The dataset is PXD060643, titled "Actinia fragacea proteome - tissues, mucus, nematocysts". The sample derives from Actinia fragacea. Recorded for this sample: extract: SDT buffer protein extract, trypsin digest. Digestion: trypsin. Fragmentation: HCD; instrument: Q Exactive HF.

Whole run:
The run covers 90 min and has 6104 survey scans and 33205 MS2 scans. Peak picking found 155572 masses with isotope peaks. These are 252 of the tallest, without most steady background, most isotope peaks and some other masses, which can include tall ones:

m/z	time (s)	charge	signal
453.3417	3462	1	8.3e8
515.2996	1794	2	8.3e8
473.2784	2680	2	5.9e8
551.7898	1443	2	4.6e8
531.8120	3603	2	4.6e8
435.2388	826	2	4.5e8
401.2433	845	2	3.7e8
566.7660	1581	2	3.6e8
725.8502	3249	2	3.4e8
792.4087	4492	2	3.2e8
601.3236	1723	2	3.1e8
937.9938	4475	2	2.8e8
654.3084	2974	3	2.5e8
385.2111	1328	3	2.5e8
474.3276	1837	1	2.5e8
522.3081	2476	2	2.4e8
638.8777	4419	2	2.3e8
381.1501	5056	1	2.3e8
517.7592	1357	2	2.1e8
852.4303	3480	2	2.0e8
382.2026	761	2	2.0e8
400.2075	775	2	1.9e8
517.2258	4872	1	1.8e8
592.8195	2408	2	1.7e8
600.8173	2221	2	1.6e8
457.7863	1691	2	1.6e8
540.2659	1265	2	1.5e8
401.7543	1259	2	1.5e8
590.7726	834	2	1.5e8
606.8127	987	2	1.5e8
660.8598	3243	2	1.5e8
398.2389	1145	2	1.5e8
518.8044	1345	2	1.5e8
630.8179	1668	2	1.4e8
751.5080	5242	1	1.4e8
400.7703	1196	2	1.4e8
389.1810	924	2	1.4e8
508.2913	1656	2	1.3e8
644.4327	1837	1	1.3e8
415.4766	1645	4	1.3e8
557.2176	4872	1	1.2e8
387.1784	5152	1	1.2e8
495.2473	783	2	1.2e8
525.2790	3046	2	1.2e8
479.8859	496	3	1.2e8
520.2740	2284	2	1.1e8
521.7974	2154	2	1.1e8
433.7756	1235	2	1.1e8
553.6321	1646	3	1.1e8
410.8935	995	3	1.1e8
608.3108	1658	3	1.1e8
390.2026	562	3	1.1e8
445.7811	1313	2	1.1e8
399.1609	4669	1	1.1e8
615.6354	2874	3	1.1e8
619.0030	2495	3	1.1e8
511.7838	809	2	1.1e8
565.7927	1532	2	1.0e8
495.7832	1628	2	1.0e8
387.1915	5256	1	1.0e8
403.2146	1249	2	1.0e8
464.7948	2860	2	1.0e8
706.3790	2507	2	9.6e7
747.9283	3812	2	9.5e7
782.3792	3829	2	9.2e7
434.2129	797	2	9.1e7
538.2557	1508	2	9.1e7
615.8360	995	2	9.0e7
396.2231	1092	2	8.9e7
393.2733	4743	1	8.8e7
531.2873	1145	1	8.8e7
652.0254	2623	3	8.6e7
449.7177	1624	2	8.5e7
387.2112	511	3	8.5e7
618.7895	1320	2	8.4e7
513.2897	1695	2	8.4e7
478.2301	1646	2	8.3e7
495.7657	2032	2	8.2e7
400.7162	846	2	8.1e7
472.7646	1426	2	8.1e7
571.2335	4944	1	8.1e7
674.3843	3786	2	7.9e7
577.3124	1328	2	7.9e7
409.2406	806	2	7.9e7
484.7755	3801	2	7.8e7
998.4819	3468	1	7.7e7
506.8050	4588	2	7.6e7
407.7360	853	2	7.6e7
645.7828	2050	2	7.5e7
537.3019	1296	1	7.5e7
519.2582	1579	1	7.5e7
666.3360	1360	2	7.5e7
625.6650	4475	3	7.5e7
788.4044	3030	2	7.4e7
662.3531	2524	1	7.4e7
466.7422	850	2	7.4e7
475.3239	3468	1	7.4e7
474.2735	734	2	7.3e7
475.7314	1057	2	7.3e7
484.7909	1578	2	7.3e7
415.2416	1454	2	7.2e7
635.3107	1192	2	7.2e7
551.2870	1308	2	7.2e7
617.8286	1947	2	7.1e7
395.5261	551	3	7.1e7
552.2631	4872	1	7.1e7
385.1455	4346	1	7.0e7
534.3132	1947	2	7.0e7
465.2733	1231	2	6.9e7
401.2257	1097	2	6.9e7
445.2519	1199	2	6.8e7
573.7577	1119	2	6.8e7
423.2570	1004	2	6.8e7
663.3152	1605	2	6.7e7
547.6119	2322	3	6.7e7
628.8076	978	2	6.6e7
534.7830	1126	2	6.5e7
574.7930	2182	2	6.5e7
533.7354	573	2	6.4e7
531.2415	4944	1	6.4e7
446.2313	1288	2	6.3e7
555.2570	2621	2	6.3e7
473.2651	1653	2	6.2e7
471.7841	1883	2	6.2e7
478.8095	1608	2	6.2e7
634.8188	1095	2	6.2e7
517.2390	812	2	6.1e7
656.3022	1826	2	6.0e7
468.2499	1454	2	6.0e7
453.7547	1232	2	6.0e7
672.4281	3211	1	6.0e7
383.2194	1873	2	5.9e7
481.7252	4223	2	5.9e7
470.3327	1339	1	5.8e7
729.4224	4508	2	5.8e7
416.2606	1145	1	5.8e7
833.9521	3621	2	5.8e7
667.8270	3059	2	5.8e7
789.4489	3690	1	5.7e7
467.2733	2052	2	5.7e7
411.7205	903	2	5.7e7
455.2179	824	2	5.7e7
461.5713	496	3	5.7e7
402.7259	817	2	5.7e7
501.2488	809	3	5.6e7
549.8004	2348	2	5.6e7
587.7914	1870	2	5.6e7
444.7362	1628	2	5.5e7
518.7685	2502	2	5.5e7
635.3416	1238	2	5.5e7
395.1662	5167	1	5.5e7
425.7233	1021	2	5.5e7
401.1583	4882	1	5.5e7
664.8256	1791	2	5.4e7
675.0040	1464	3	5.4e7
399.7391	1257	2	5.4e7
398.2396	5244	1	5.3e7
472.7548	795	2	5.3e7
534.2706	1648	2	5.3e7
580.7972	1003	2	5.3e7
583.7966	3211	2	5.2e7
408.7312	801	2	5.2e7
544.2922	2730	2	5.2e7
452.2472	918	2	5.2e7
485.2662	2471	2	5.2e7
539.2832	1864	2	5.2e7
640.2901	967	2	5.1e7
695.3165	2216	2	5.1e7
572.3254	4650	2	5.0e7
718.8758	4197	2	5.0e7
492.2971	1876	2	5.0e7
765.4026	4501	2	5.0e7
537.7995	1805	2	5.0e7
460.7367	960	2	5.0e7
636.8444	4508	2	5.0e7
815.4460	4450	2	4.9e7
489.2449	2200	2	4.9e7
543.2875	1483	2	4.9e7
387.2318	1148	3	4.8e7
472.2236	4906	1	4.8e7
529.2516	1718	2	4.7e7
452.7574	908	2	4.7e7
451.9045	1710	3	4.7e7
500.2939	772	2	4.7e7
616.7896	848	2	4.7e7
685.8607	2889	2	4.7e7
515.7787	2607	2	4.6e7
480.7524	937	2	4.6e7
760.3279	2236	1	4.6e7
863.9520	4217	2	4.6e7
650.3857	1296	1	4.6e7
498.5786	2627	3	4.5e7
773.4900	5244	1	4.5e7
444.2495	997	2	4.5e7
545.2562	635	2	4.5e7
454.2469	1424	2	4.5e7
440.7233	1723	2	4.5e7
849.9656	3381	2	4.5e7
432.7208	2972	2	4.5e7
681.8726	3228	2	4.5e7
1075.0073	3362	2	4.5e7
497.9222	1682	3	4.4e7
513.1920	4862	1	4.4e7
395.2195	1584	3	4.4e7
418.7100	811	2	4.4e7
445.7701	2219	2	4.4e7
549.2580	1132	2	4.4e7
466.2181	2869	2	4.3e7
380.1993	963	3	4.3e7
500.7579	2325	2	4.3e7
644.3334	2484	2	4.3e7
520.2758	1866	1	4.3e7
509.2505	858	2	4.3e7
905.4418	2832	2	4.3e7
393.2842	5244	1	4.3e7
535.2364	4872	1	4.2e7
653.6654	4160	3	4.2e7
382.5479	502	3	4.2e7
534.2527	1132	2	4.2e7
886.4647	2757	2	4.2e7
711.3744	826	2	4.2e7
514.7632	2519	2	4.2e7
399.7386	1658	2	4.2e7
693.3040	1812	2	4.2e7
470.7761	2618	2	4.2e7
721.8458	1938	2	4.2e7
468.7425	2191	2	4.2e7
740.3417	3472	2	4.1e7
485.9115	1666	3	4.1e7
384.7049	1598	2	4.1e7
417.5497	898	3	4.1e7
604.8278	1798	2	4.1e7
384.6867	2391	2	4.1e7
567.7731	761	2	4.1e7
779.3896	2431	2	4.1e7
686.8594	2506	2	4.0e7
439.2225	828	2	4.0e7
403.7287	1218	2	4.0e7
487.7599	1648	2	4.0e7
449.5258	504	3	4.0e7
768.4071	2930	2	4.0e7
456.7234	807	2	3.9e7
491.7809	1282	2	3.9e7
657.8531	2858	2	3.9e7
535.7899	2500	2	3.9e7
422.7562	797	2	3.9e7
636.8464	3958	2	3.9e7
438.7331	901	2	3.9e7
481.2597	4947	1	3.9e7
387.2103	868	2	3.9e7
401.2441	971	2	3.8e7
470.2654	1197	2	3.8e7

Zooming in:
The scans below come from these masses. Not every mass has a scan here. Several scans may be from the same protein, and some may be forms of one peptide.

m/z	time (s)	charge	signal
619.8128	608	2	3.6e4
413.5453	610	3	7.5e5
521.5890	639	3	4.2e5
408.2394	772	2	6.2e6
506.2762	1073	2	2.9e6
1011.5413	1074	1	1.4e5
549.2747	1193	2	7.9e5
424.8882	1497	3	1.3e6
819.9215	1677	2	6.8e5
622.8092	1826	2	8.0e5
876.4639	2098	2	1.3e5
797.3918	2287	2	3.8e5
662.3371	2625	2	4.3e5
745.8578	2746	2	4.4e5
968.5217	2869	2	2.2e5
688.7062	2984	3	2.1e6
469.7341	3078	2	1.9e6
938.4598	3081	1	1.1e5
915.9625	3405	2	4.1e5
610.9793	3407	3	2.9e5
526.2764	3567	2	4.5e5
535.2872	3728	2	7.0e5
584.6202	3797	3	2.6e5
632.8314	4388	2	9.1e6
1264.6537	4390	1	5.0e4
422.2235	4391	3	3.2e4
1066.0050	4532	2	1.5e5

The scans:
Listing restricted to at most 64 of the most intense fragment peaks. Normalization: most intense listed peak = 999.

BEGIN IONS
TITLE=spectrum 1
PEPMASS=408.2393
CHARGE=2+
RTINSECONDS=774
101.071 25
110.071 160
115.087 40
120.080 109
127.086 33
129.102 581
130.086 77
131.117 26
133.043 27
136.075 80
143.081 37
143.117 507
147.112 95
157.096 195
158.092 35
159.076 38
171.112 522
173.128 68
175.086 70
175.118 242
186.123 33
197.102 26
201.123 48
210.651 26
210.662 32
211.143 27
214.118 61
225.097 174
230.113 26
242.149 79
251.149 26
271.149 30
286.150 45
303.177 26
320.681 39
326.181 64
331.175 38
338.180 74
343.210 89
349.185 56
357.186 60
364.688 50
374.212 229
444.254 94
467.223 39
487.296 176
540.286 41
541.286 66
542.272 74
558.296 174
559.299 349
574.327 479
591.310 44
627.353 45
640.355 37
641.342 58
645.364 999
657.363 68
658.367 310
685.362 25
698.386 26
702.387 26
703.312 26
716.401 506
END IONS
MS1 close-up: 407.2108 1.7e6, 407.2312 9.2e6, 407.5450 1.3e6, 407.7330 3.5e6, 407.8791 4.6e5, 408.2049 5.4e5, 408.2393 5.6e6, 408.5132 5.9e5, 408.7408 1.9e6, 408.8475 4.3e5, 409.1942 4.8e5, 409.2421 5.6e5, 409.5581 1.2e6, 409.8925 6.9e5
Ion assignments: 101.071: immonium Q; 115.087: internal AA-CO; 143.081: internal AA; 143.117: a2; 158.092: y1-NH3; 159.076: internal AS; 171.112: b2; 173.128: internal SI-CO; 175.118: y1; 201.123: internal SI; 230.113: internal AAS; 242.149: b3; 286.150: y2-NH3; 303.177: y2; 357.186: y3-NH3; 374.212: y3; 487.296: y4; 574.327: y5; 627.353: y6-H2O; 645.364: y6; 698.386: y7-H2O; 716.401: y7
Peptide: VAASIAQR
Confidence: 0.99

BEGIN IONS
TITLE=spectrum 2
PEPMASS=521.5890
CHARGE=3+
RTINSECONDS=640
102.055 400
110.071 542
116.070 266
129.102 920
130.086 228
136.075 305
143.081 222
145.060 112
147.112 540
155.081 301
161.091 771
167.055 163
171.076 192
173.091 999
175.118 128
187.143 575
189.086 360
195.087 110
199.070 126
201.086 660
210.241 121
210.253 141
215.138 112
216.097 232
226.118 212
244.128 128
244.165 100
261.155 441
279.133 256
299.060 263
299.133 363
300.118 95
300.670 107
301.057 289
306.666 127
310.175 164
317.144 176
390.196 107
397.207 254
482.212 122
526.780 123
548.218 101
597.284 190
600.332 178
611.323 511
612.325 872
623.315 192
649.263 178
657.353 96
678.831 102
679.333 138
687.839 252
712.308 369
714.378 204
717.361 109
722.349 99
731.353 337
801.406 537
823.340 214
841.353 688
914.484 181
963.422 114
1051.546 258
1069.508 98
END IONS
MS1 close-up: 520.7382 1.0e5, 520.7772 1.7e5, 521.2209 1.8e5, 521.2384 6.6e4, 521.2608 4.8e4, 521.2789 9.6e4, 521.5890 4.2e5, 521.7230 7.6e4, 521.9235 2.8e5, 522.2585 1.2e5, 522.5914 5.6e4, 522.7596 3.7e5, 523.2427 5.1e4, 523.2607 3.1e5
Ion assignments: nothing assigned
Peptide: no confident match

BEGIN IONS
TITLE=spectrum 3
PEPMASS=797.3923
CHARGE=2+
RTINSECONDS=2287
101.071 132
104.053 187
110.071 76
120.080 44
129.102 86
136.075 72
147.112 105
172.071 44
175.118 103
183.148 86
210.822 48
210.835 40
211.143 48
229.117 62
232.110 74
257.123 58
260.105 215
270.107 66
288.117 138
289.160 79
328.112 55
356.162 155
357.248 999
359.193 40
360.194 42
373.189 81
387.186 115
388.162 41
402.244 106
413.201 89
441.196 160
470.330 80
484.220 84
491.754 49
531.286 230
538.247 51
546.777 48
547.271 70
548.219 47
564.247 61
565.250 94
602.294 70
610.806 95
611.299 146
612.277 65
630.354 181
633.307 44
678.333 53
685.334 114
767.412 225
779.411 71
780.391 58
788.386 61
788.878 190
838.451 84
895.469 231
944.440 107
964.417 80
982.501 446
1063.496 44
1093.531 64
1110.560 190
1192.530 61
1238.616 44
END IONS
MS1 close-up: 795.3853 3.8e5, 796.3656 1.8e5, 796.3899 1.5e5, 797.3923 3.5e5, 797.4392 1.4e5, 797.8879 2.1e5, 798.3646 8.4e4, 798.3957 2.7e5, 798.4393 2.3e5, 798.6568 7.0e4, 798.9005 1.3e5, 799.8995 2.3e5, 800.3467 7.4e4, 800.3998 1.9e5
Ion assignments: 101.071: immonium Q; 104.053: immonium M; 110.071: immonium H; 175.118: y1; 229.117: internal VE; 232.110: internal MQ-CO; 257.123: internal QQ; 260.105: internal MQ; 289.160: y2; 356.162: b3; 373.189: internal IMQ; 388.162: internal MQQ; 402.244: y3; 484.220: b4; 491.754: y9++; 531.286: y4; 546.777: y10-H2O++; 547.271: y10-NH3++; 610.806: y11-H2O++; 611.299: y11-NH3++; 612.277: b5; 630.354: y5; 685.334: y12++; 767.412: y6; 788.386: prec-H2O++; 788.878: prec-NH3++; 838.451: y7; 895.469: y8; 964.417: b9; 982.501: y9; 1063.496: b10; 1093.531: y10-NH3; 1110.560: y10; 1192.530: b11; 1238.616: y11
Peptide: (pyro)-QIMQQSGAHVELNR
Confidence: 0.99

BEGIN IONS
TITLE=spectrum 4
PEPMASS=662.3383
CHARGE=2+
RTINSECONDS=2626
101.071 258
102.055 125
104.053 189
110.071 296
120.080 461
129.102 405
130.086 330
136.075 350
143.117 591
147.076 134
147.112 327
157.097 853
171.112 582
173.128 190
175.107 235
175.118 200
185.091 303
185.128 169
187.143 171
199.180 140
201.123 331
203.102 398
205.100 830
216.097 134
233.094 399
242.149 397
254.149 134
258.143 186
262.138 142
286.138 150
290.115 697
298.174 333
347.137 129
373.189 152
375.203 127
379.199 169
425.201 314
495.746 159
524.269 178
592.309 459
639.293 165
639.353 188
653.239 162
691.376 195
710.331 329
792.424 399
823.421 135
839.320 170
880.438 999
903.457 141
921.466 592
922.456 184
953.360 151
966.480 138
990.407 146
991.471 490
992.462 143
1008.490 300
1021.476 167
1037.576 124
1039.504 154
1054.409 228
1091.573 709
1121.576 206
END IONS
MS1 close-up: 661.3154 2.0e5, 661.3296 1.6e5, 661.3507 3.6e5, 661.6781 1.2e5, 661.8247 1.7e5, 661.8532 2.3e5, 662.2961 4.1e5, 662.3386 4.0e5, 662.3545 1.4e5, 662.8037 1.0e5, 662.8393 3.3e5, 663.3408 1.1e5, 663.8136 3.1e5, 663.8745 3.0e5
Ion assignments: 101.071: immonium Q; 129.102: y1-H2O; 130.086: y1-NH3; 136.075: immonium Y; 147.112: y1; 175.107: a2; 185.091: b2-H2O; 203.102: b2; 242.149: internal GIA; 262.138: y2; 286.138: internal ADV; 298.174: b3-H2O; 425.201: y3; 495.746: y9-H2O++; 524.269: y4; 639.293: y5; 710.331: y6; 823.421: y7; 880.438: y8; 991.471: y9-NH3; 1008.490: y9; 1121.576: y10
Peptide: TTIQGIADVYDK
Confidence: 0.99

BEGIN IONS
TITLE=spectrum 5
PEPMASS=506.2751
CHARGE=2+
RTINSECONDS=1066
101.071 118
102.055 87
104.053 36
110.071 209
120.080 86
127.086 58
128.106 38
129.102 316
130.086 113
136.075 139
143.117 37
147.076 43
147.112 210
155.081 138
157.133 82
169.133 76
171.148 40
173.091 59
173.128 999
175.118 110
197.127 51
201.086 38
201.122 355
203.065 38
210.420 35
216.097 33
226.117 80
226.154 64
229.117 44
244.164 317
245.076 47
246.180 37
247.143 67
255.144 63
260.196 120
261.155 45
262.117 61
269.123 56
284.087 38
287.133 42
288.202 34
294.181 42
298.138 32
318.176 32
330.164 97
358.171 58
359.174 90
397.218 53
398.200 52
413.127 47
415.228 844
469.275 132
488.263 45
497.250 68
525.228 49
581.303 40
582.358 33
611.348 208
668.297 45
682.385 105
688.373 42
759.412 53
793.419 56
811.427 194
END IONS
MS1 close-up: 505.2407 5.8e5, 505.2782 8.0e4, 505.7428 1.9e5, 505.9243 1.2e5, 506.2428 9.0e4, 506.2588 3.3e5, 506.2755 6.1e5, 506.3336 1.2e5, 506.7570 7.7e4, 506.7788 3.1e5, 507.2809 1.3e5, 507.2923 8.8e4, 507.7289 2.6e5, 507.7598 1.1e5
Ion assignments: 102.055: immonium E; 127.086: internal PG-CO; 129.102: y1-H2O; 130.086: y1-NH3; 147.112: y1; 155.081: internal PG; 169.133: internal PV-CO; 173.091: internal EA-CO; 173.128: a2; 197.127: internal PV; 201.086: internal EA; 201.122: b2; 229.117: internal VE; 261.155: y2; 269.123: internal PGN; 294.181: internal PVP; 298.138: internal EAP; 318.176: y3; 330.164: b3; 397.218: y4-H2O; 398.200: y4-NH3; 415.228: y4; 611.348: y6; 682.385: y7; 793.419: y8-H2O; 811.427: y8
Peptide: TVEAPVPGNK
Confidence: 0.99

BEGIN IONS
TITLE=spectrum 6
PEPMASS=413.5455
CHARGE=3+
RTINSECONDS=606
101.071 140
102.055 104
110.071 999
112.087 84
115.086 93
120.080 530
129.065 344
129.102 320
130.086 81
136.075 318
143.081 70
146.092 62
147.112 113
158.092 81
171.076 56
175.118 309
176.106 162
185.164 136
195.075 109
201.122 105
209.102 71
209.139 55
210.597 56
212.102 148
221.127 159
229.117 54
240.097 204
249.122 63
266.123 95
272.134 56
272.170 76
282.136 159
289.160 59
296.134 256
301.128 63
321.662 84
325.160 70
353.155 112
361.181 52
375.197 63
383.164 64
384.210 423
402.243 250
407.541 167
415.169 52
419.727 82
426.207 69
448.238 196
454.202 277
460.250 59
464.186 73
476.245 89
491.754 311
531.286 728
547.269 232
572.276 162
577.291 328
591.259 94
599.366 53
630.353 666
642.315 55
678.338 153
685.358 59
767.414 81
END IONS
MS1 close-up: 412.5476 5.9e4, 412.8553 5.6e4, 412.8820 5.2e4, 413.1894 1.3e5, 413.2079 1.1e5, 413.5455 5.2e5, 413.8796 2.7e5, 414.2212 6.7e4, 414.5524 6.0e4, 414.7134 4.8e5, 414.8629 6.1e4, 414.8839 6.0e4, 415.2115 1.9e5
Against scan 3, the neutral mass is about 355.16 Da lighter. Recurring here: scan 3's y1, y2, y3, y4, y5, y6 and y9++.
Ion assignments: 101.071: a1; 102.055: immonium E; 110.071: immonium H; 112.087: immonium R-NH3; 129.065: internal GA; 158.092: y1-NH3; 175.118: y1; 201.122: internal VE-CO; 209.102: internal AH; 229.117: internal VE; 240.097: b2-NH3; 266.123: internal GAH; 272.134: y2-NH3; 289.160: y2; 296.134: b6-H2O++; 353.155: internal SGAH; 383.164: b4-H2O; 384.210: y6++; 402.243: y3; 407.541: prec-H2O+++; 419.727: y7++; 448.238: y8++; 454.202: b5-H2O; 491.754: y9++; 531.286: y4; 547.269: y10-NH3++; 591.259: b6-H2O; 630.353: y5; 767.414: y6
Peptide: QQSGAHVELNR
Confidence: 0.99

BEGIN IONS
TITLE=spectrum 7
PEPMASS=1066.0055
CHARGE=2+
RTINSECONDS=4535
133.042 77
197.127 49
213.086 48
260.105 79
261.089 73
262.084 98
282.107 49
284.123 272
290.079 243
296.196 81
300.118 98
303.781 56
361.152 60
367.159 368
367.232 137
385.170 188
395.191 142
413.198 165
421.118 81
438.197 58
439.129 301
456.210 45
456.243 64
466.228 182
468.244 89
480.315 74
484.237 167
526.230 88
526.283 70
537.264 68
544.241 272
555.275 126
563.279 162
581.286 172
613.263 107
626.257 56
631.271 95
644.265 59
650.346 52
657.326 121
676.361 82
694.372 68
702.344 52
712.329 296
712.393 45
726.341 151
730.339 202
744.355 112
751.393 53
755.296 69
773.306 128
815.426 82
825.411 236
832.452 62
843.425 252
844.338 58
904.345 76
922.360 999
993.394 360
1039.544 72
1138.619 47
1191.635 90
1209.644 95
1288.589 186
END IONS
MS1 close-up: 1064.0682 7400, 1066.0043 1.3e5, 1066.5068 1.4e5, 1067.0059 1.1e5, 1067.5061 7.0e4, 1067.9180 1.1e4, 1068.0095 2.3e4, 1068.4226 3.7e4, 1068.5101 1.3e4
Ion assignments: 133.042: immonium C(cam); 197.127: internal VP; 213.086: internal PD; 260.105: internal VC(cam); 261.089: y2-H2O; 262.084: internal C(cam)E-CO; 282.107: internal PDS-H2O; 284.123: internal PGE; 290.079: internal C(cam)E; 296.196: internal VPV; 300.118: internal PDS; 361.152: internal TVC(cam); 367.232: internal PVVA; 385.170: internal PGET; 395.191: b4-H2O; 413.198: b4; 421.118: y3-H2O; 439.129: y3; 484.237: internal PGETV; 526.283: b5; 544.241: internal PDSLM; 631.271: internal PDSLMS; 644.265: internal PGETVC(cam); 657.326: b6; 726.341: b7-H2O; 744.355: b7; 815.426: a8; 825.411: b8-H2O; 843.425: b8; 904.345: y8-H2O; 922.360: y8; 993.394: y9; 1039.544: b10; 1138.619: b11; 1191.635: b12-H2O; 1209.644: b12; 1288.589: y12
Peptide: IPDSLMSVPVVAPGETVC(cam)EM
Confidence: 0.90

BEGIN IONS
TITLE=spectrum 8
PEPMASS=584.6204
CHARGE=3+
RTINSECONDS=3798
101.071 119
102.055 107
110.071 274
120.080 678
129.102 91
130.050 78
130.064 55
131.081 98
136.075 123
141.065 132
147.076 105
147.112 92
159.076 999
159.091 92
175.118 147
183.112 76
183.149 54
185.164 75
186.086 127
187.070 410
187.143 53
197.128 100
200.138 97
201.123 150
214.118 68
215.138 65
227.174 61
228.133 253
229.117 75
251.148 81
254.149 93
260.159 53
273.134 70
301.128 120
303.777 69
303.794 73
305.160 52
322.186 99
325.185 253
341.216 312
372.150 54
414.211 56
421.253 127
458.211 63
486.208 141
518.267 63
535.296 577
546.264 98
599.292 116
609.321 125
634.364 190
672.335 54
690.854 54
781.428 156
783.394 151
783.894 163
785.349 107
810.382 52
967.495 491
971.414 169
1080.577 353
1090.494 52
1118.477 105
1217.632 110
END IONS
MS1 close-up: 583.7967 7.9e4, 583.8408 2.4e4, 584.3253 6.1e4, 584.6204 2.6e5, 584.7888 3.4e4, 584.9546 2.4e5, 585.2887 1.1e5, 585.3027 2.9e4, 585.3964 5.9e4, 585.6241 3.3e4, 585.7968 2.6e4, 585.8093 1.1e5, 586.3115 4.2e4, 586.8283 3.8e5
Ion assignments: 101.071: immonium Q; 102.055: immonium E; 110.071: immonium H; 120.080: immonium F; 136.075: immonium Y; 159.076: a2; 175.118: y1; 186.086: internal GQ; 187.070: b2; 214.118: internal VN; 251.148: internal HL; 273.134: internal YH-CO; 301.128: internal YH; 305.160: y2-NH3; 322.186: y2; 372.150: b4; 414.211: internal YHL; 421.253: y3; 486.208: b9++; 518.267: y4-NH3; 535.296: y4; 609.321: y10++; 634.364: y5; 690.854: y11++; 781.428: y6; 783.394: y13++; 783.894: y13++ M+1; 785.349: b7; 967.495: y8; 971.414: b9; 1080.577: y9; 1090.494: a10; 1118.477: b10; 1217.632: y10
Peptide: DAGQYHLGEFVNVFR
Confidence: 0.99

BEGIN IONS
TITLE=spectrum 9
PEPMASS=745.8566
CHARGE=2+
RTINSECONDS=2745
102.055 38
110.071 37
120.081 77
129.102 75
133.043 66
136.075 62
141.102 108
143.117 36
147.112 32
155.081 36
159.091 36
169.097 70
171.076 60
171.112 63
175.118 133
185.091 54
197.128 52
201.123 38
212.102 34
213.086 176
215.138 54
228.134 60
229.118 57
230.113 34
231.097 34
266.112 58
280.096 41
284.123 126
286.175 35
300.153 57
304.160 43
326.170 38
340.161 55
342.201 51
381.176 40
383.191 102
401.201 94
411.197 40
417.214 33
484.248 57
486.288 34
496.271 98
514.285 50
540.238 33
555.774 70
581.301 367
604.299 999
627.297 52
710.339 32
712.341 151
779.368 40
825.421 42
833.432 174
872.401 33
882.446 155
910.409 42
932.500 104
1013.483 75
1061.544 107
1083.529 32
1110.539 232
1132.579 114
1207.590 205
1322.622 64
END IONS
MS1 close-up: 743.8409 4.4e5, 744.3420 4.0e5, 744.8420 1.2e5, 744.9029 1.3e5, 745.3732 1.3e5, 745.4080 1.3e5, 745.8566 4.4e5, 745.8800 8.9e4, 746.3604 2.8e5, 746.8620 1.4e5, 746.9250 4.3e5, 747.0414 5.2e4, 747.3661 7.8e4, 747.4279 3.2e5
Ion assignments: 141.102: a2; 143.117: internal GI-CO; 169.097: b2; 171.112: internal GI; 175.118: y1; 185.091: internal PD-CO; 213.086: internal PD; 266.112: b3-H2O; 284.123: b3; 381.176: b4; 484.248: y4; 555.774: y10++; 581.301: y5; 604.299: y11++; 627.297: internal PPMGIM; 710.339: y13++; 712.341: y6; 779.368: b8; 825.421: y7; 882.446: y8; 910.409: b9; 1013.483: y9; 1110.539: y10; 1207.590: y11; 1322.622: y12
Peptide: APDPPMGIMPPPDR
Confidence: 0.99

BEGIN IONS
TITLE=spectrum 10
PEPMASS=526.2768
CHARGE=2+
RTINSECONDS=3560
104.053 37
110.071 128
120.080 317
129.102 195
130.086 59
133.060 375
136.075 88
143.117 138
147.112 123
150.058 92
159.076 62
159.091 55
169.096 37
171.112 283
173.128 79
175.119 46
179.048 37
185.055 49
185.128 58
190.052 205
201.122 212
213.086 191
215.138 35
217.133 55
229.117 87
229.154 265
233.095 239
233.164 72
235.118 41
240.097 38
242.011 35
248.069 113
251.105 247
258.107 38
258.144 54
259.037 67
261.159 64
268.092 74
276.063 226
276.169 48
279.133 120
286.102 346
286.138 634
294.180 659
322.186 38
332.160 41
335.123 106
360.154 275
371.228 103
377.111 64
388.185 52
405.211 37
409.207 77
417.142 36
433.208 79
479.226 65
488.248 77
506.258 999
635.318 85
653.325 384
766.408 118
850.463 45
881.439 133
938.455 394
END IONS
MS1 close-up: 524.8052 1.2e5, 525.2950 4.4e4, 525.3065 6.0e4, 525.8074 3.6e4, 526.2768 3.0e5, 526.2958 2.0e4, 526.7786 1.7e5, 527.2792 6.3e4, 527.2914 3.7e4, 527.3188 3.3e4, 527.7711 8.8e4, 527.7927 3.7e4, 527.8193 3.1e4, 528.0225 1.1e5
Ion assignments: 120.080: immonium F; 129.102: y1-H2O; 130.086: y1-NH3; 143.117: a2; 147.112: y1; 171.112: b2; 201.122: internal DI-CO; 213.086: internal PD; 229.117: internal DI; 233.164: internal IF-CO; 258.144: a3; 261.159: internal IF; 276.169: y2-H2O; 286.138: b3; 294.180: y2; 360.154: internal FPD; 409.207: y3; 433.208: internal GDIF; 488.248: y4-H2O; 506.258: y4; 635.318: y5-H2O; 653.325: y5; 766.408: y6; 881.439: y7; 938.455: y8
Peptide: LGDIFPDFK
Confidence: 0.99

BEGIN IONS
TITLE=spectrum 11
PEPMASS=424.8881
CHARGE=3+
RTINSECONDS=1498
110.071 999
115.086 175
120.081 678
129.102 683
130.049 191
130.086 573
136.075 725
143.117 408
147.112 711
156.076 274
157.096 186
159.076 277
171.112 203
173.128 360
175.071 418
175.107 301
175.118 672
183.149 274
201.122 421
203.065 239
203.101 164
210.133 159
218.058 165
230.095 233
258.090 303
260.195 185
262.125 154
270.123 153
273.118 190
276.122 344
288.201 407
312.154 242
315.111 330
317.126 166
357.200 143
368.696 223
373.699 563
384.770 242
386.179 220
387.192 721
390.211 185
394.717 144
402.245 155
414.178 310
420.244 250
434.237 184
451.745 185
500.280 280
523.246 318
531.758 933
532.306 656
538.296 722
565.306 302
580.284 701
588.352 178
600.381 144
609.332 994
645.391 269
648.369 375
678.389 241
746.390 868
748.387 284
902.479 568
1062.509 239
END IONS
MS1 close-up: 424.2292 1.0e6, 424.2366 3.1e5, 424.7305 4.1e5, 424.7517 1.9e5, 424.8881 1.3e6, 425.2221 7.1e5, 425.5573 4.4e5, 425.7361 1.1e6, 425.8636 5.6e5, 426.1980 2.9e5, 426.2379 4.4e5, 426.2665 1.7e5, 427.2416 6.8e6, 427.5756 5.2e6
Ion assignments: nothing assigned
Peptide: no reliable match

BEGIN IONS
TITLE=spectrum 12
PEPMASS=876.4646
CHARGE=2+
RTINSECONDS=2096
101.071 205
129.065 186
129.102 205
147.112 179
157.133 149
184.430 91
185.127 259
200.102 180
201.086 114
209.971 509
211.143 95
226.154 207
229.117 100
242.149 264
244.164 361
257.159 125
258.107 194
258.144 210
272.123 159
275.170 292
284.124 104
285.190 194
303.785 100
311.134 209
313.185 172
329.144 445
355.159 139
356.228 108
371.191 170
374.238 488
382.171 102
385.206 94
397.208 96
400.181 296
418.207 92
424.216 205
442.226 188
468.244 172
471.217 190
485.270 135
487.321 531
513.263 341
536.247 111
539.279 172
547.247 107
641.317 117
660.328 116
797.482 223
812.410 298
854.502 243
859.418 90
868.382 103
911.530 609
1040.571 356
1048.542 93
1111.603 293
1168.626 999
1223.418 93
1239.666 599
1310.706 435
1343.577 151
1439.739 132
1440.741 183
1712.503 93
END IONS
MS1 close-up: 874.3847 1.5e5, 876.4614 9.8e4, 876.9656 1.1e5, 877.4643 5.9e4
Ion assignments: 101.071: immonium Q; 129.065: internal AG; 129.102: y1-H2O; 147.112: y1; 157.133: a2; 185.127: b2; 200.102: internal AGA; 201.086: internal AE; 242.149: b3; 257.159: y2-H2O; 258.107: internal GAE; 258.144: y2-NH3; 272.123: internal AEA; 275.170: y2; 285.190: a4; 313.185: b4; 329.144: internal AGAE; 356.228: y3-H2O; 374.238: y3; 424.216: b5-H2O; 442.226: b5; 485.270: a6; 487.321: y4; 513.263: b6; 641.317: b8; 797.482: y7; 854.502: y8; 911.530: y9; 1040.571: y10; 1111.603: y11; 1168.626: y12; 1239.666: y13; 1310.706: y14; 1439.739: y15; 1440.741: y15 M+1
Peptide: LAGAEAAGAEGGPNVIVQK
Confidence: 0.99

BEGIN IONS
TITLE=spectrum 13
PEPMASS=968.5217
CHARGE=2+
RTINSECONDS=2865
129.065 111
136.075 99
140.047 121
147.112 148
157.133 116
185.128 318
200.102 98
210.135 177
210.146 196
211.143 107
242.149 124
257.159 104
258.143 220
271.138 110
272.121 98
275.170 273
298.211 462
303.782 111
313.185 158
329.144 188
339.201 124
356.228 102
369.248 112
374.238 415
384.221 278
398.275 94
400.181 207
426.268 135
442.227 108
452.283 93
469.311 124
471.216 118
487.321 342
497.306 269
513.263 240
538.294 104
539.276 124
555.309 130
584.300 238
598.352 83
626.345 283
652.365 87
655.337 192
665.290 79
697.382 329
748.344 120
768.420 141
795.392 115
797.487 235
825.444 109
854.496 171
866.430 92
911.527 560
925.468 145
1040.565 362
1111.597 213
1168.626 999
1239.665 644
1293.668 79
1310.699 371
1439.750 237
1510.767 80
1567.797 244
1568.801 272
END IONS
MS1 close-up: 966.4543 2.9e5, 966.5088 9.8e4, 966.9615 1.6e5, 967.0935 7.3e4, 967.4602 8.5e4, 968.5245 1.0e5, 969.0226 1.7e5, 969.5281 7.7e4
Against scan 12, the neutral mass is about 184.11 Da heavier. Shared peaks include that scan's y8, y9, y10, y11, y12, y13, y14 and y15. Moved by the same mass: scan 12's b2 to 369.248 (b4 here), b3 to 426.268 (b5 here), b4 to 497.306 (b6 here), b5 to 626.345 (b7 here), b6 to 697.382 (b8 here).
Ion assignments: 129.065: internal AG; 147.112: y1; 157.133: a2; 185.128: b2; 200.102: internal AGA; 242.149: internal LAG; 257.159: y2-H2O; 258.143: y2-NH3; 271.138: internal AAGA; 272.121: internal AEA; 275.170: y2; 298.211: b3; 313.185: internal LAGA; 329.144: internal AGAE; 356.228: y3-H2O; 369.248: b4; 374.238: y3; 398.275: a5; 426.268: b5; 469.311: y4-H2O; 487.321: y4; 497.306: b6; 598.352: a7; 626.345: b7; 697.382: b8; 768.420: b9; 797.487: y7; 825.444: b10; 854.496: y8; 911.527: y9; 1040.565: y10; 1111.597: y11; 1168.626: y12; 1239.665: y13; 1293.668: y14-NH3; 1310.699: y14; 1439.750: y15; 1510.767: y16; 1567.797: y17; 1568.801: y17 M+1
Peptide: ALLAGAEAAGAEGGPNVIVQK
Confidence: 0.99

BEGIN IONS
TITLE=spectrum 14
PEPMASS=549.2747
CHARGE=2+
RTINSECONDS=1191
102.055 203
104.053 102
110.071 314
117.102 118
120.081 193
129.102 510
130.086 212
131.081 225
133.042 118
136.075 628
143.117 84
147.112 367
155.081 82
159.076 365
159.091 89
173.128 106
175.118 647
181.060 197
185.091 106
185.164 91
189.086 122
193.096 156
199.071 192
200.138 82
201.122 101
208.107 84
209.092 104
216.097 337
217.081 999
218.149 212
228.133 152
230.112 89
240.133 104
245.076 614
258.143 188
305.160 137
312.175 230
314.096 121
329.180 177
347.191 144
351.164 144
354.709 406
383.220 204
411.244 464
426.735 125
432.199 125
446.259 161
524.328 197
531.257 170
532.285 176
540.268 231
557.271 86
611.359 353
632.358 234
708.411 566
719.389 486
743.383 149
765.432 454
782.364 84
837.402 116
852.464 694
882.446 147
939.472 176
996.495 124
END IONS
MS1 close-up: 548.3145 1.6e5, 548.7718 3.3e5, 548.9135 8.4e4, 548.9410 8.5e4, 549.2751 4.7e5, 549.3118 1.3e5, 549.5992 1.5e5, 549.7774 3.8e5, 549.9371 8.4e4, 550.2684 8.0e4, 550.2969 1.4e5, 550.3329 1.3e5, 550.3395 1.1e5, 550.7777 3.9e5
Ion assignments: 102.055: immonium E; 129.102: y1-H2O; 130.086: y1-NH3; 131.081: a2; 136.075: immonium Y; 147.112: y1; 159.076: b2; 200.138: y2-H2O; 201.122: y2-NH3; 216.097: b3; 218.149: y2; 329.180: y3-H2O; 347.191: y3; 446.259: y4; 540.268: prec-H2O++; 632.358: y6; 719.389: y7; 882.446: y8; 939.472: y9; 996.495: y10
Peptide: TGGYSSVVEAK
Confidence: 0.99

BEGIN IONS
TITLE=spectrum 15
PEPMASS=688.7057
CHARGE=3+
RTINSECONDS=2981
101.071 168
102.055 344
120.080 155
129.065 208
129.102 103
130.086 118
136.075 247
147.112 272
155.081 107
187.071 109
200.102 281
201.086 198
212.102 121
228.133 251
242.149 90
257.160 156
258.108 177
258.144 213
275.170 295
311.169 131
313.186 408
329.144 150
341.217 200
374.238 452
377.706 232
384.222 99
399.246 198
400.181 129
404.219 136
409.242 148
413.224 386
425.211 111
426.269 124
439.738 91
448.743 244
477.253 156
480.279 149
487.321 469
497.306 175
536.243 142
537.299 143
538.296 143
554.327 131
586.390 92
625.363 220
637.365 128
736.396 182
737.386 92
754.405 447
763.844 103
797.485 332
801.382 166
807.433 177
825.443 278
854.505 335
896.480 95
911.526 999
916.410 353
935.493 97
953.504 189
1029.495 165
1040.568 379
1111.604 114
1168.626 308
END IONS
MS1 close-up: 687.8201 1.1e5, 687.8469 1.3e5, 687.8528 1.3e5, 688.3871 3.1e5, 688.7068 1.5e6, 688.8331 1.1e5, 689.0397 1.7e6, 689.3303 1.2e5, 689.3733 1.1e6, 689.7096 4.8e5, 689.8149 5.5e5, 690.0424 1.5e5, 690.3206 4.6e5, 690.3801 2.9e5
Against scan 13, the neutral mass is about 128.07 Da heavier. The peaks in common include scan 13's y3, y4, y7, y8, y9, y10, y11 and y12. Moved by the same mass: that scan's b2 to 313.186 (b3 here), b3 to 426.269 (b4 here), b4 to 497.306 (b5 here), b5 to 554.327 (b6 here), b6 to 625.363 (b7 here).
Ion assignments: 101.071: a1; 102.055: immonium E; 129.065: internal AG; 129.102: y1-H2O; 130.086: y1-NH3; 147.112: y1; 155.081: internal GP; 187.071: internal EG; 200.102: b2; 201.086: internal AE; 212.102: internal PN; 228.133: internal VQ; 242.149: internal LAG; 257.160: y2-H2O; 258.108: internal GAE; 258.144: y2-NH3; 275.170: y2; 311.169: internal PNV; 313.186: b3; 329.144: internal AGAE; 341.217: internal IVQ; 374.238: y3; 399.246: y7++; 409.242: b4-NH3; 426.269: b4; 480.279: b5-NH3; 487.321: y4; 497.306: b5; 537.299: b6-NH3; 554.327: b6; 586.390: y5; 625.363: b7; 736.396: b8-H2O; 737.386: b8-NH3; 754.405: b8; 797.485: y7; 807.433: b9-H2O; 825.443: b9; 854.505: y8; 896.480: b10; 911.526: y9; 935.493: b11-H2O; 953.504: b11; 1040.568: y10; 1111.604: y11; 1168.626: y12
Peptide: QALLAGAEAAGAEGGPNVIVQK
Confidence: 0.99

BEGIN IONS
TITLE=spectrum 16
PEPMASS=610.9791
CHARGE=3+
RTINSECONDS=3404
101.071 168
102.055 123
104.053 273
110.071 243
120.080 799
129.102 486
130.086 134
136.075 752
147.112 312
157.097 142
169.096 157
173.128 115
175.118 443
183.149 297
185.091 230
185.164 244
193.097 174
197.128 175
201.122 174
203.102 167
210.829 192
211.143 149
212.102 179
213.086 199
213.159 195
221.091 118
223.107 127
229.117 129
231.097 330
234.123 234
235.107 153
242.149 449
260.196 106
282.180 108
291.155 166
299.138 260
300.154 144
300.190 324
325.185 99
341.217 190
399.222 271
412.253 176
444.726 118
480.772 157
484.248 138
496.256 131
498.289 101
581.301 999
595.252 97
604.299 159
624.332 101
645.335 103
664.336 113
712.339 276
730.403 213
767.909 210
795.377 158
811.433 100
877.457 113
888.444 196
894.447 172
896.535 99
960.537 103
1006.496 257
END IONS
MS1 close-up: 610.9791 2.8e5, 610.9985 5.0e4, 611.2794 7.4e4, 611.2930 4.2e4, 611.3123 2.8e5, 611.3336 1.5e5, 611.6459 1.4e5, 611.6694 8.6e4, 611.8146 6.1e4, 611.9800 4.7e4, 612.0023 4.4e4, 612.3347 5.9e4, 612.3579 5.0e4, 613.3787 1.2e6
Relative to scan 9, the neutral mass is about 340.22 Da heavier. The peaks in common include scan 9's y1, y4, y5, y6 and y11++. Shifted by that mass: that scan's b3 to 624.332 (b6 here).
Ion assignments: 101.071: immonium Q; 104.053: immonium M; 175.118: y1; 242.149: b2; 291.155: y5++; 341.217: b3; 412.253: b4; 484.248: y4; 496.256: internal PPMGI; 581.301: y5; 595.252: internal PDPPMG; 604.299: y11++; 624.332: b6; 712.339: y6; 1006.496: b10
Peptide: IQVAPDPPMGIMPPPDR
Confidence: 0.99

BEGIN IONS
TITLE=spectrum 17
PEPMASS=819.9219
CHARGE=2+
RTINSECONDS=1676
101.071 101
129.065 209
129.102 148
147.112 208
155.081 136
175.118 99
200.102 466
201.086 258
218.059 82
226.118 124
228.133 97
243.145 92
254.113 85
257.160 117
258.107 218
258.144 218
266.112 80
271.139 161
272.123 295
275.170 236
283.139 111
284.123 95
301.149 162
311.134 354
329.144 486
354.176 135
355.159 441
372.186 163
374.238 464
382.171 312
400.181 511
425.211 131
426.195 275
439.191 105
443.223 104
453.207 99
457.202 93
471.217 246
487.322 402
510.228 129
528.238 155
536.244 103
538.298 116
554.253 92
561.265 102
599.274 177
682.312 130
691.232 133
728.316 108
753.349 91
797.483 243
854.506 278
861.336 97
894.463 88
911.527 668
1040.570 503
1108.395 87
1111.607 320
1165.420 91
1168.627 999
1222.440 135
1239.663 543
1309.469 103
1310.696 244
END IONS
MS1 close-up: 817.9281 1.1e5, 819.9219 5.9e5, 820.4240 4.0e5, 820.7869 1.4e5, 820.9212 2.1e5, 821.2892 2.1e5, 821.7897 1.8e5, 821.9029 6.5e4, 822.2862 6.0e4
Compared with scan 12, this peptide measures about 113.09 Da lighter. The peaks in common include scan 12's y7, y8, y9, y10, y11, y12, y13 and y14. Moved by the same mass: that scan's b3 to 129.065 (b2 here), b4 to 200.102 (b3 here), b5 to 329.144 (b4 here), b6 to 400.181 (b5 here), b8 to 528.238 (b7 here).
Ion assignments: 101.071: a2; 129.065: b2; 129.102: y1-H2O; 147.112: y1; 155.081: internal GP; 200.102: b3; 201.086: internal AE; 228.133: internal VQ; 254.113: internal AEA-H2O; 257.160: y2-H2O; 258.107: internal GAE; 258.144: y2-NH3; 271.139: internal AAGA; 272.123: internal AEA; 275.170: y2; 301.149: a4; 311.134: b4-H2O; 329.144: b4; 372.186: a5; 374.238: y3; 382.171: b5-H2O; 400.181: b5; 443.223: a6; 453.207: b6-H2O; 471.217: b6; 487.322: y4; 510.228: b7-H2O; 528.238: b7; 599.274: b8; 728.316: b9; 797.483: y7; 854.506: y8; 911.527: y9; 1040.570: y10; 1111.607: y11; 1168.627: y12; 1239.663: y13; 1310.696: y14
Peptide: AGAEAAGAEGGPNVIVQK
Confidence: 0.99

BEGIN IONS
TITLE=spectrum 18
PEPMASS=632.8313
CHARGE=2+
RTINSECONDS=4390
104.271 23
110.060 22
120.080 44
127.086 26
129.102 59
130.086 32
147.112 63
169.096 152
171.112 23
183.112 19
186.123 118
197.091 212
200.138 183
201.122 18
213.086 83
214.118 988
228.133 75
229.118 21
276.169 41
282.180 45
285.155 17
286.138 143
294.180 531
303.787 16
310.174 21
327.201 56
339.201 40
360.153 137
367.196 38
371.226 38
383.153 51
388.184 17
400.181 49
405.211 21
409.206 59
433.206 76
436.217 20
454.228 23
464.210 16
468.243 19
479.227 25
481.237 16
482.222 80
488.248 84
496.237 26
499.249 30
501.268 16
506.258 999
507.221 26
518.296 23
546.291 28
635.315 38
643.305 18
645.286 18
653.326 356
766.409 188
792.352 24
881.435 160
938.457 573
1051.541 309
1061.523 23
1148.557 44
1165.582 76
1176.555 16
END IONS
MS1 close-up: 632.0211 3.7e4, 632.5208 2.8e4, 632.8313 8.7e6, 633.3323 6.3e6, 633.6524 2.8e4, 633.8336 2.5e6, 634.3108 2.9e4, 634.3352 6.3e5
Relative to scan 10, this peptide measures about 213.11 Da heavier. The peaks in common include that scan's y1, y2, y3, y4, y5, y6, y7 and y8. Shifted by that mass: that scan's b3 to 499.249 (b5 here).
Ion assignments: 120.080: immonium F; 129.102: y1-H2O; 130.086: y1-NH3; 147.112: y1; 171.112: internal LG; 186.123: a2; 197.091: b2-NH3; 200.138: internal NL-CO; 201.122: internal DI-CO; 213.086: internal PD; 214.118: b2; 228.133: internal NL; 229.118: internal DI; 276.169: y2-H2O; 285.155: internal NLG; 286.138: internal LGD; 294.180: y2; 310.174: b3-NH3; 327.201: b3; 360.153: internal FPD; 367.196: b4-NH3; 400.181: internal NLGD; 409.206: y3; 433.206: internal GDIF; 481.237: b5-H2O; 482.222: b5-NH3; 488.248: y4-H2O; 499.249: b5; 506.258: y4; 507.221: internal FPDF; 635.315: y5-H2O; 653.326: y5; 766.409: y6; 881.435: y7; 938.457: y8; 1051.541: y9; 1148.557: y10-NH3; 1165.582: y10
Peptide: VNLGDIFPDFK
Confidence: 0.99

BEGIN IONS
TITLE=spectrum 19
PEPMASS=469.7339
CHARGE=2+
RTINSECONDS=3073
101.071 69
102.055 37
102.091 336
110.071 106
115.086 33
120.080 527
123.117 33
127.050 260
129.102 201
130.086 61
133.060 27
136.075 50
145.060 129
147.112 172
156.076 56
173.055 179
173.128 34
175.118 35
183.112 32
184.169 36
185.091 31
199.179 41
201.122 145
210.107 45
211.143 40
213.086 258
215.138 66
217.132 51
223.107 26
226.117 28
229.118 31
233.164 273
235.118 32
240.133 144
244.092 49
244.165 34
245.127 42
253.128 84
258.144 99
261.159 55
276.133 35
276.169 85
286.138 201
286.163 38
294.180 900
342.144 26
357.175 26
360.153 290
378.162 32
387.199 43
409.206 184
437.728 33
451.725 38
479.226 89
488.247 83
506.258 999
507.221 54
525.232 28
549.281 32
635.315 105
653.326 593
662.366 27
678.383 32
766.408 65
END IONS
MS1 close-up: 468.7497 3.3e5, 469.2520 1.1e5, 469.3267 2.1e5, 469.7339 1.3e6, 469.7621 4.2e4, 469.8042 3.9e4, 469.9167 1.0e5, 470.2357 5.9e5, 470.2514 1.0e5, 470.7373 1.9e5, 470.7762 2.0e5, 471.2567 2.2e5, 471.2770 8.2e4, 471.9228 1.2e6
Relative to scan 10, the neutral mass is about 113.09 Da lighter. Recurring here: that scan's y1, y2, y3, y4, y5 and y6. Shifted by that mass: that scan's b3 to 173.055 (b2 here).
Ion assignments: 120.080: immonium F; 129.102: y1-H2O; 130.086: y1-NH3; 145.060: a2; 147.112: y1; 173.055: b2; 185.091: internal PD-CO; 201.122: internal DI-CO; 213.086: internal PD; 217.132: internal FP-CO; 229.118: internal DI; 233.164: internal IF-CO; 245.127: internal FP; 258.144: a3; 261.159: internal IF; 276.169: y2-H2O; 286.138: b3; 294.180: y2; 360.153: internal FPD; 409.206: y3; 488.247: y4-H2O; 506.258: y4; 507.221: internal FPDF; 635.315: y5-H2O; 653.326: y5; 766.408: y6
Peptide: GDIFPDFK
Confidence: 0.99

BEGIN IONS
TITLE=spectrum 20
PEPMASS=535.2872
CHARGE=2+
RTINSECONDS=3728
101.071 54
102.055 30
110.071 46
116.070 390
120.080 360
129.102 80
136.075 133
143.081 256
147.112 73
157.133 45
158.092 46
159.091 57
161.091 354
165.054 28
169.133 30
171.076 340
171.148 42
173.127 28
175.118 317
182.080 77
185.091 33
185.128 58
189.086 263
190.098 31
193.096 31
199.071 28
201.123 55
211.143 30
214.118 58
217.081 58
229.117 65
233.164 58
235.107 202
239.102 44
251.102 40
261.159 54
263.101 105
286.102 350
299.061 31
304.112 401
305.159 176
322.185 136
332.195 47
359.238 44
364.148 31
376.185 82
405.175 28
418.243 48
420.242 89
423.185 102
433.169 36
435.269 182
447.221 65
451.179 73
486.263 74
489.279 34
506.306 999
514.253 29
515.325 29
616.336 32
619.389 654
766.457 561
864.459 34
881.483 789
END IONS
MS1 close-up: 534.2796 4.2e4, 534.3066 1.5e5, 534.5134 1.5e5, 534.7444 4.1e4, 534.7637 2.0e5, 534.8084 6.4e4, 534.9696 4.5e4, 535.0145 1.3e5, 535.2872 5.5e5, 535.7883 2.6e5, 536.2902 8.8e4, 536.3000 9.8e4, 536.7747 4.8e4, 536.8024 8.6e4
Ion assignments: 120.080: immonium F; 157.133: internal IA-CO; 158.092: y1-NH3; 161.091: a2; 171.076: b2-H2O; 175.118: y1; 185.128: internal IA; 189.086: b2; 199.071: internal TD-H2O; 217.081: internal TD; 233.164: internal FI-CO; 235.107: internal DF-CO; 261.159: internal FI; 263.101: internal DF; 286.102: b3-H2O; 304.112: b3; 305.159: y2-NH3; 322.185: y2; 332.195: internal FIA; 364.148: internal TDF; 376.185: internal DFI; 418.243: y3-NH3; 423.185: a4; 433.169: b4-H2O; 435.269: y3; 447.221: internal DFIA; 451.179: b4; 489.279: y4-NH3; 506.306: y4; 619.389: y5; 766.457: y6; 864.459: y7-NH3; 881.483: y7
Peptide: STDFIAIFR
Confidence: 0.99

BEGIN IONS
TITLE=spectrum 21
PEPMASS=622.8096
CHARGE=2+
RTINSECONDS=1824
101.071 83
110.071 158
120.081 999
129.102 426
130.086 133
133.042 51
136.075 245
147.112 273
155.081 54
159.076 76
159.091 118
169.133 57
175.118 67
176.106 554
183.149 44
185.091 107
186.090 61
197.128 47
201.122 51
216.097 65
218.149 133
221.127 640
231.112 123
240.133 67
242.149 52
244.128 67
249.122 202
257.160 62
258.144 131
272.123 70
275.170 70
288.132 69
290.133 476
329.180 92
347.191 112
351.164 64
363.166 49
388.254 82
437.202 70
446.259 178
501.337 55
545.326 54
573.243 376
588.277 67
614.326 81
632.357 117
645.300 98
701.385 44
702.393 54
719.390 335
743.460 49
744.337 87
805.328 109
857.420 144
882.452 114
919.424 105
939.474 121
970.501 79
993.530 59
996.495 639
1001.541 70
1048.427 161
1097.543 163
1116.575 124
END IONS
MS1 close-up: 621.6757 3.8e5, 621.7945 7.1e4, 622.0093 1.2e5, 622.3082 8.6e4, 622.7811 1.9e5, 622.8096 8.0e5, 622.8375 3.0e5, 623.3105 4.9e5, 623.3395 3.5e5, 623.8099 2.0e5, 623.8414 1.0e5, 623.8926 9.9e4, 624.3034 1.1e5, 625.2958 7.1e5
Compared with scan 14, this peptide measures about 147.07 Da heavier. Recurring here: scan 14's y2, y3, y4, y6, y7, y8, y9 and y10. Moved by the same mass: scan 14's b3 to 363.166 (b4 here).
Ion assignments: 120.081: immonium F; 129.102: y1-H2O; 130.086: y1-NH3; 136.075: immonium Y; 147.112: y1; 159.076: internal TG; 201.122: y2-NH3; 216.097: internal TGG; 218.149: y2; 221.127: a2; 231.112: b2-H2O; 249.122: b2; 288.132: b3-H2O; 329.180: y3-H2O; 347.191: y3; 363.166: b4; 437.202: internal YSSV; 446.259: y4; 545.326: y5; 632.357: y6; 701.385: y7-H2O; 719.390: y7; 882.452: y8; 939.474: y9; 996.495: y10; 1097.543: y11
Peptide: FTGGYSSVVEAK
Confidence: 0.99

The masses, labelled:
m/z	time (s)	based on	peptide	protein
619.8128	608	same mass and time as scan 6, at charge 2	QQSGAHVELNR	Far upstream element-binding protein 3-like isoform X1 (A0A6P8H924)
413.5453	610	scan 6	QQSGAHVELNR	Far upstream element-binding protein 3-like isoform X1 (A0A6P8H924)
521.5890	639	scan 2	not assigned	-
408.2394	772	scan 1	VAASIAQR	Far upstream element-binding protein 3-like isoform X1 (A0A6P8H924)
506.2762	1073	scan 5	TVEAPVPGNK	Far upstream element-binding protein 3-like isoform X1 (A0A6P8H924)
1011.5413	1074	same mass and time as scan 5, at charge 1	TVEAPVPGNK	Far upstream element-binding protein 3-like isoform X1 (A0A6P8H924)
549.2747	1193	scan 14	TGGYSSVVEAK	Protein NipSnap homolog 1-like (A0A6P8HWA2)
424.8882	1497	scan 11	not assigned	-
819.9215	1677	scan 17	AGAEAAGAEGGPNVIVQK	Rho GDP-dissociation inhibitor 3 (A0A6P8HUR1)
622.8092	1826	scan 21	FTGGYSSVVEAK	Protein NipSnap homolog 1-like (A0A6P8HWA2)
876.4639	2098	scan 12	LAGAEAAGAEGGPNVIVQK	Rho GDP-dissociation inhibitor 3 (A0A6P8HUR1)
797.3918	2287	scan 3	(pyro)-QIMQQSGAHVELNR	Far upstream element-binding protein 3-like isoform X1 (A0A6P8H924)
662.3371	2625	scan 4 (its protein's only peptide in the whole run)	TTIQGIADVYDK	Eukaryotic translation initiation factor 1-like (A0A6P8IJ77) (rests on one peptide)
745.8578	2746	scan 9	APDPPMGIMPPPDR	Far upstream element-binding protein 3-like isoform X1 (A0A6P8H924)
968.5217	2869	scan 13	ALLAGAEAAGAEGGPNVIVQK	Rho GDP-dissociation inhibitor 3 (A0A6P8HUR1)
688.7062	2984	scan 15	QALLAGAEAAGAEGGPNVIVQK	Rho GDP-dissociation inhibitor 3 (A0A6P8HUR1)
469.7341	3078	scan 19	GDIFPDFK	Peroxiredoxin-6-like (A0A6P8IU89)
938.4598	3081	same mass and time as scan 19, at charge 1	GDIFPDFK	Peroxiredoxin-6-like (A0A6P8IU89)
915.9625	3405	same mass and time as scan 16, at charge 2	IQVAPDPPMGIMPPPDR	Far upstream element-binding protein 3-like isoform X1 (A0A6P8H924)
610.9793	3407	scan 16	IQVAPDPPMGIMPPPDR	Far upstream element-binding protein 3-like isoform X1 (A0A6P8H924)
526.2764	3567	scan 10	LGDIFPDFK	Peroxiredoxin-6-like (A0A6P8IU89)
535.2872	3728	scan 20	STDFIAIFR	Calretinin-like isoform X1 (A0A6P8IY05)
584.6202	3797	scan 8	DAGQYHLGEFVNVFR	DNA damage-binding protein 1-like (A0A6P8HA27)
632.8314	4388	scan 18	VNLGDIFPDFK	Peroxiredoxin-6-like (A0A6P8IU89)
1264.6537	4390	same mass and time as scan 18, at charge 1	VNLGDIFPDFK	Peroxiredoxin-6-like (A0A6P8IU89)
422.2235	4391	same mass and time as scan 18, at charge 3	VNLGDIFPDFK	Peroxiredoxin-6-like (A0A6P8IU89)
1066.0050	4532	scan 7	IPDSLMSVPVVAPGETVC(cam)EM	Far upstream element-binding protein 3-like isoform X1 (A0A6P8H924)

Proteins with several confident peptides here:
- Scans 1, 3, 5, 6, 7, 9 and 16: 7 peptides of Far upstream element-binding protein 3-like isoform X1 (LOC116290080, A0A6P8H924, Actinia tenebrosa). These scans cover residues 98-105, 145-161, 188-207, 394-403 and 417-430 of its 663 residues.
- Scans 10, 18 and 19: 3 peptides of Peroxiredoxin-6-like (LOC116304834, A0A6P8IU89, Actinia tenebrosa). These scans cover residues 2-12 of its 218 residues.
- Scans 12, 13, 15 and 17: 4 peptides of Rho GDP-dissociation inhibitor 3 (LOC116295375, A0A6P8HUR1, Actinia tenebrosa). These scans cover residues 49-70 of its 198 residues.
- Scans 14 and 21: 2 peptides of Protein NipSnap homolog 1-like (LOC116293613, A0A6P8HWA2, Actinia tenebrosa). These scans cover residues 129-140 of its 285 residues.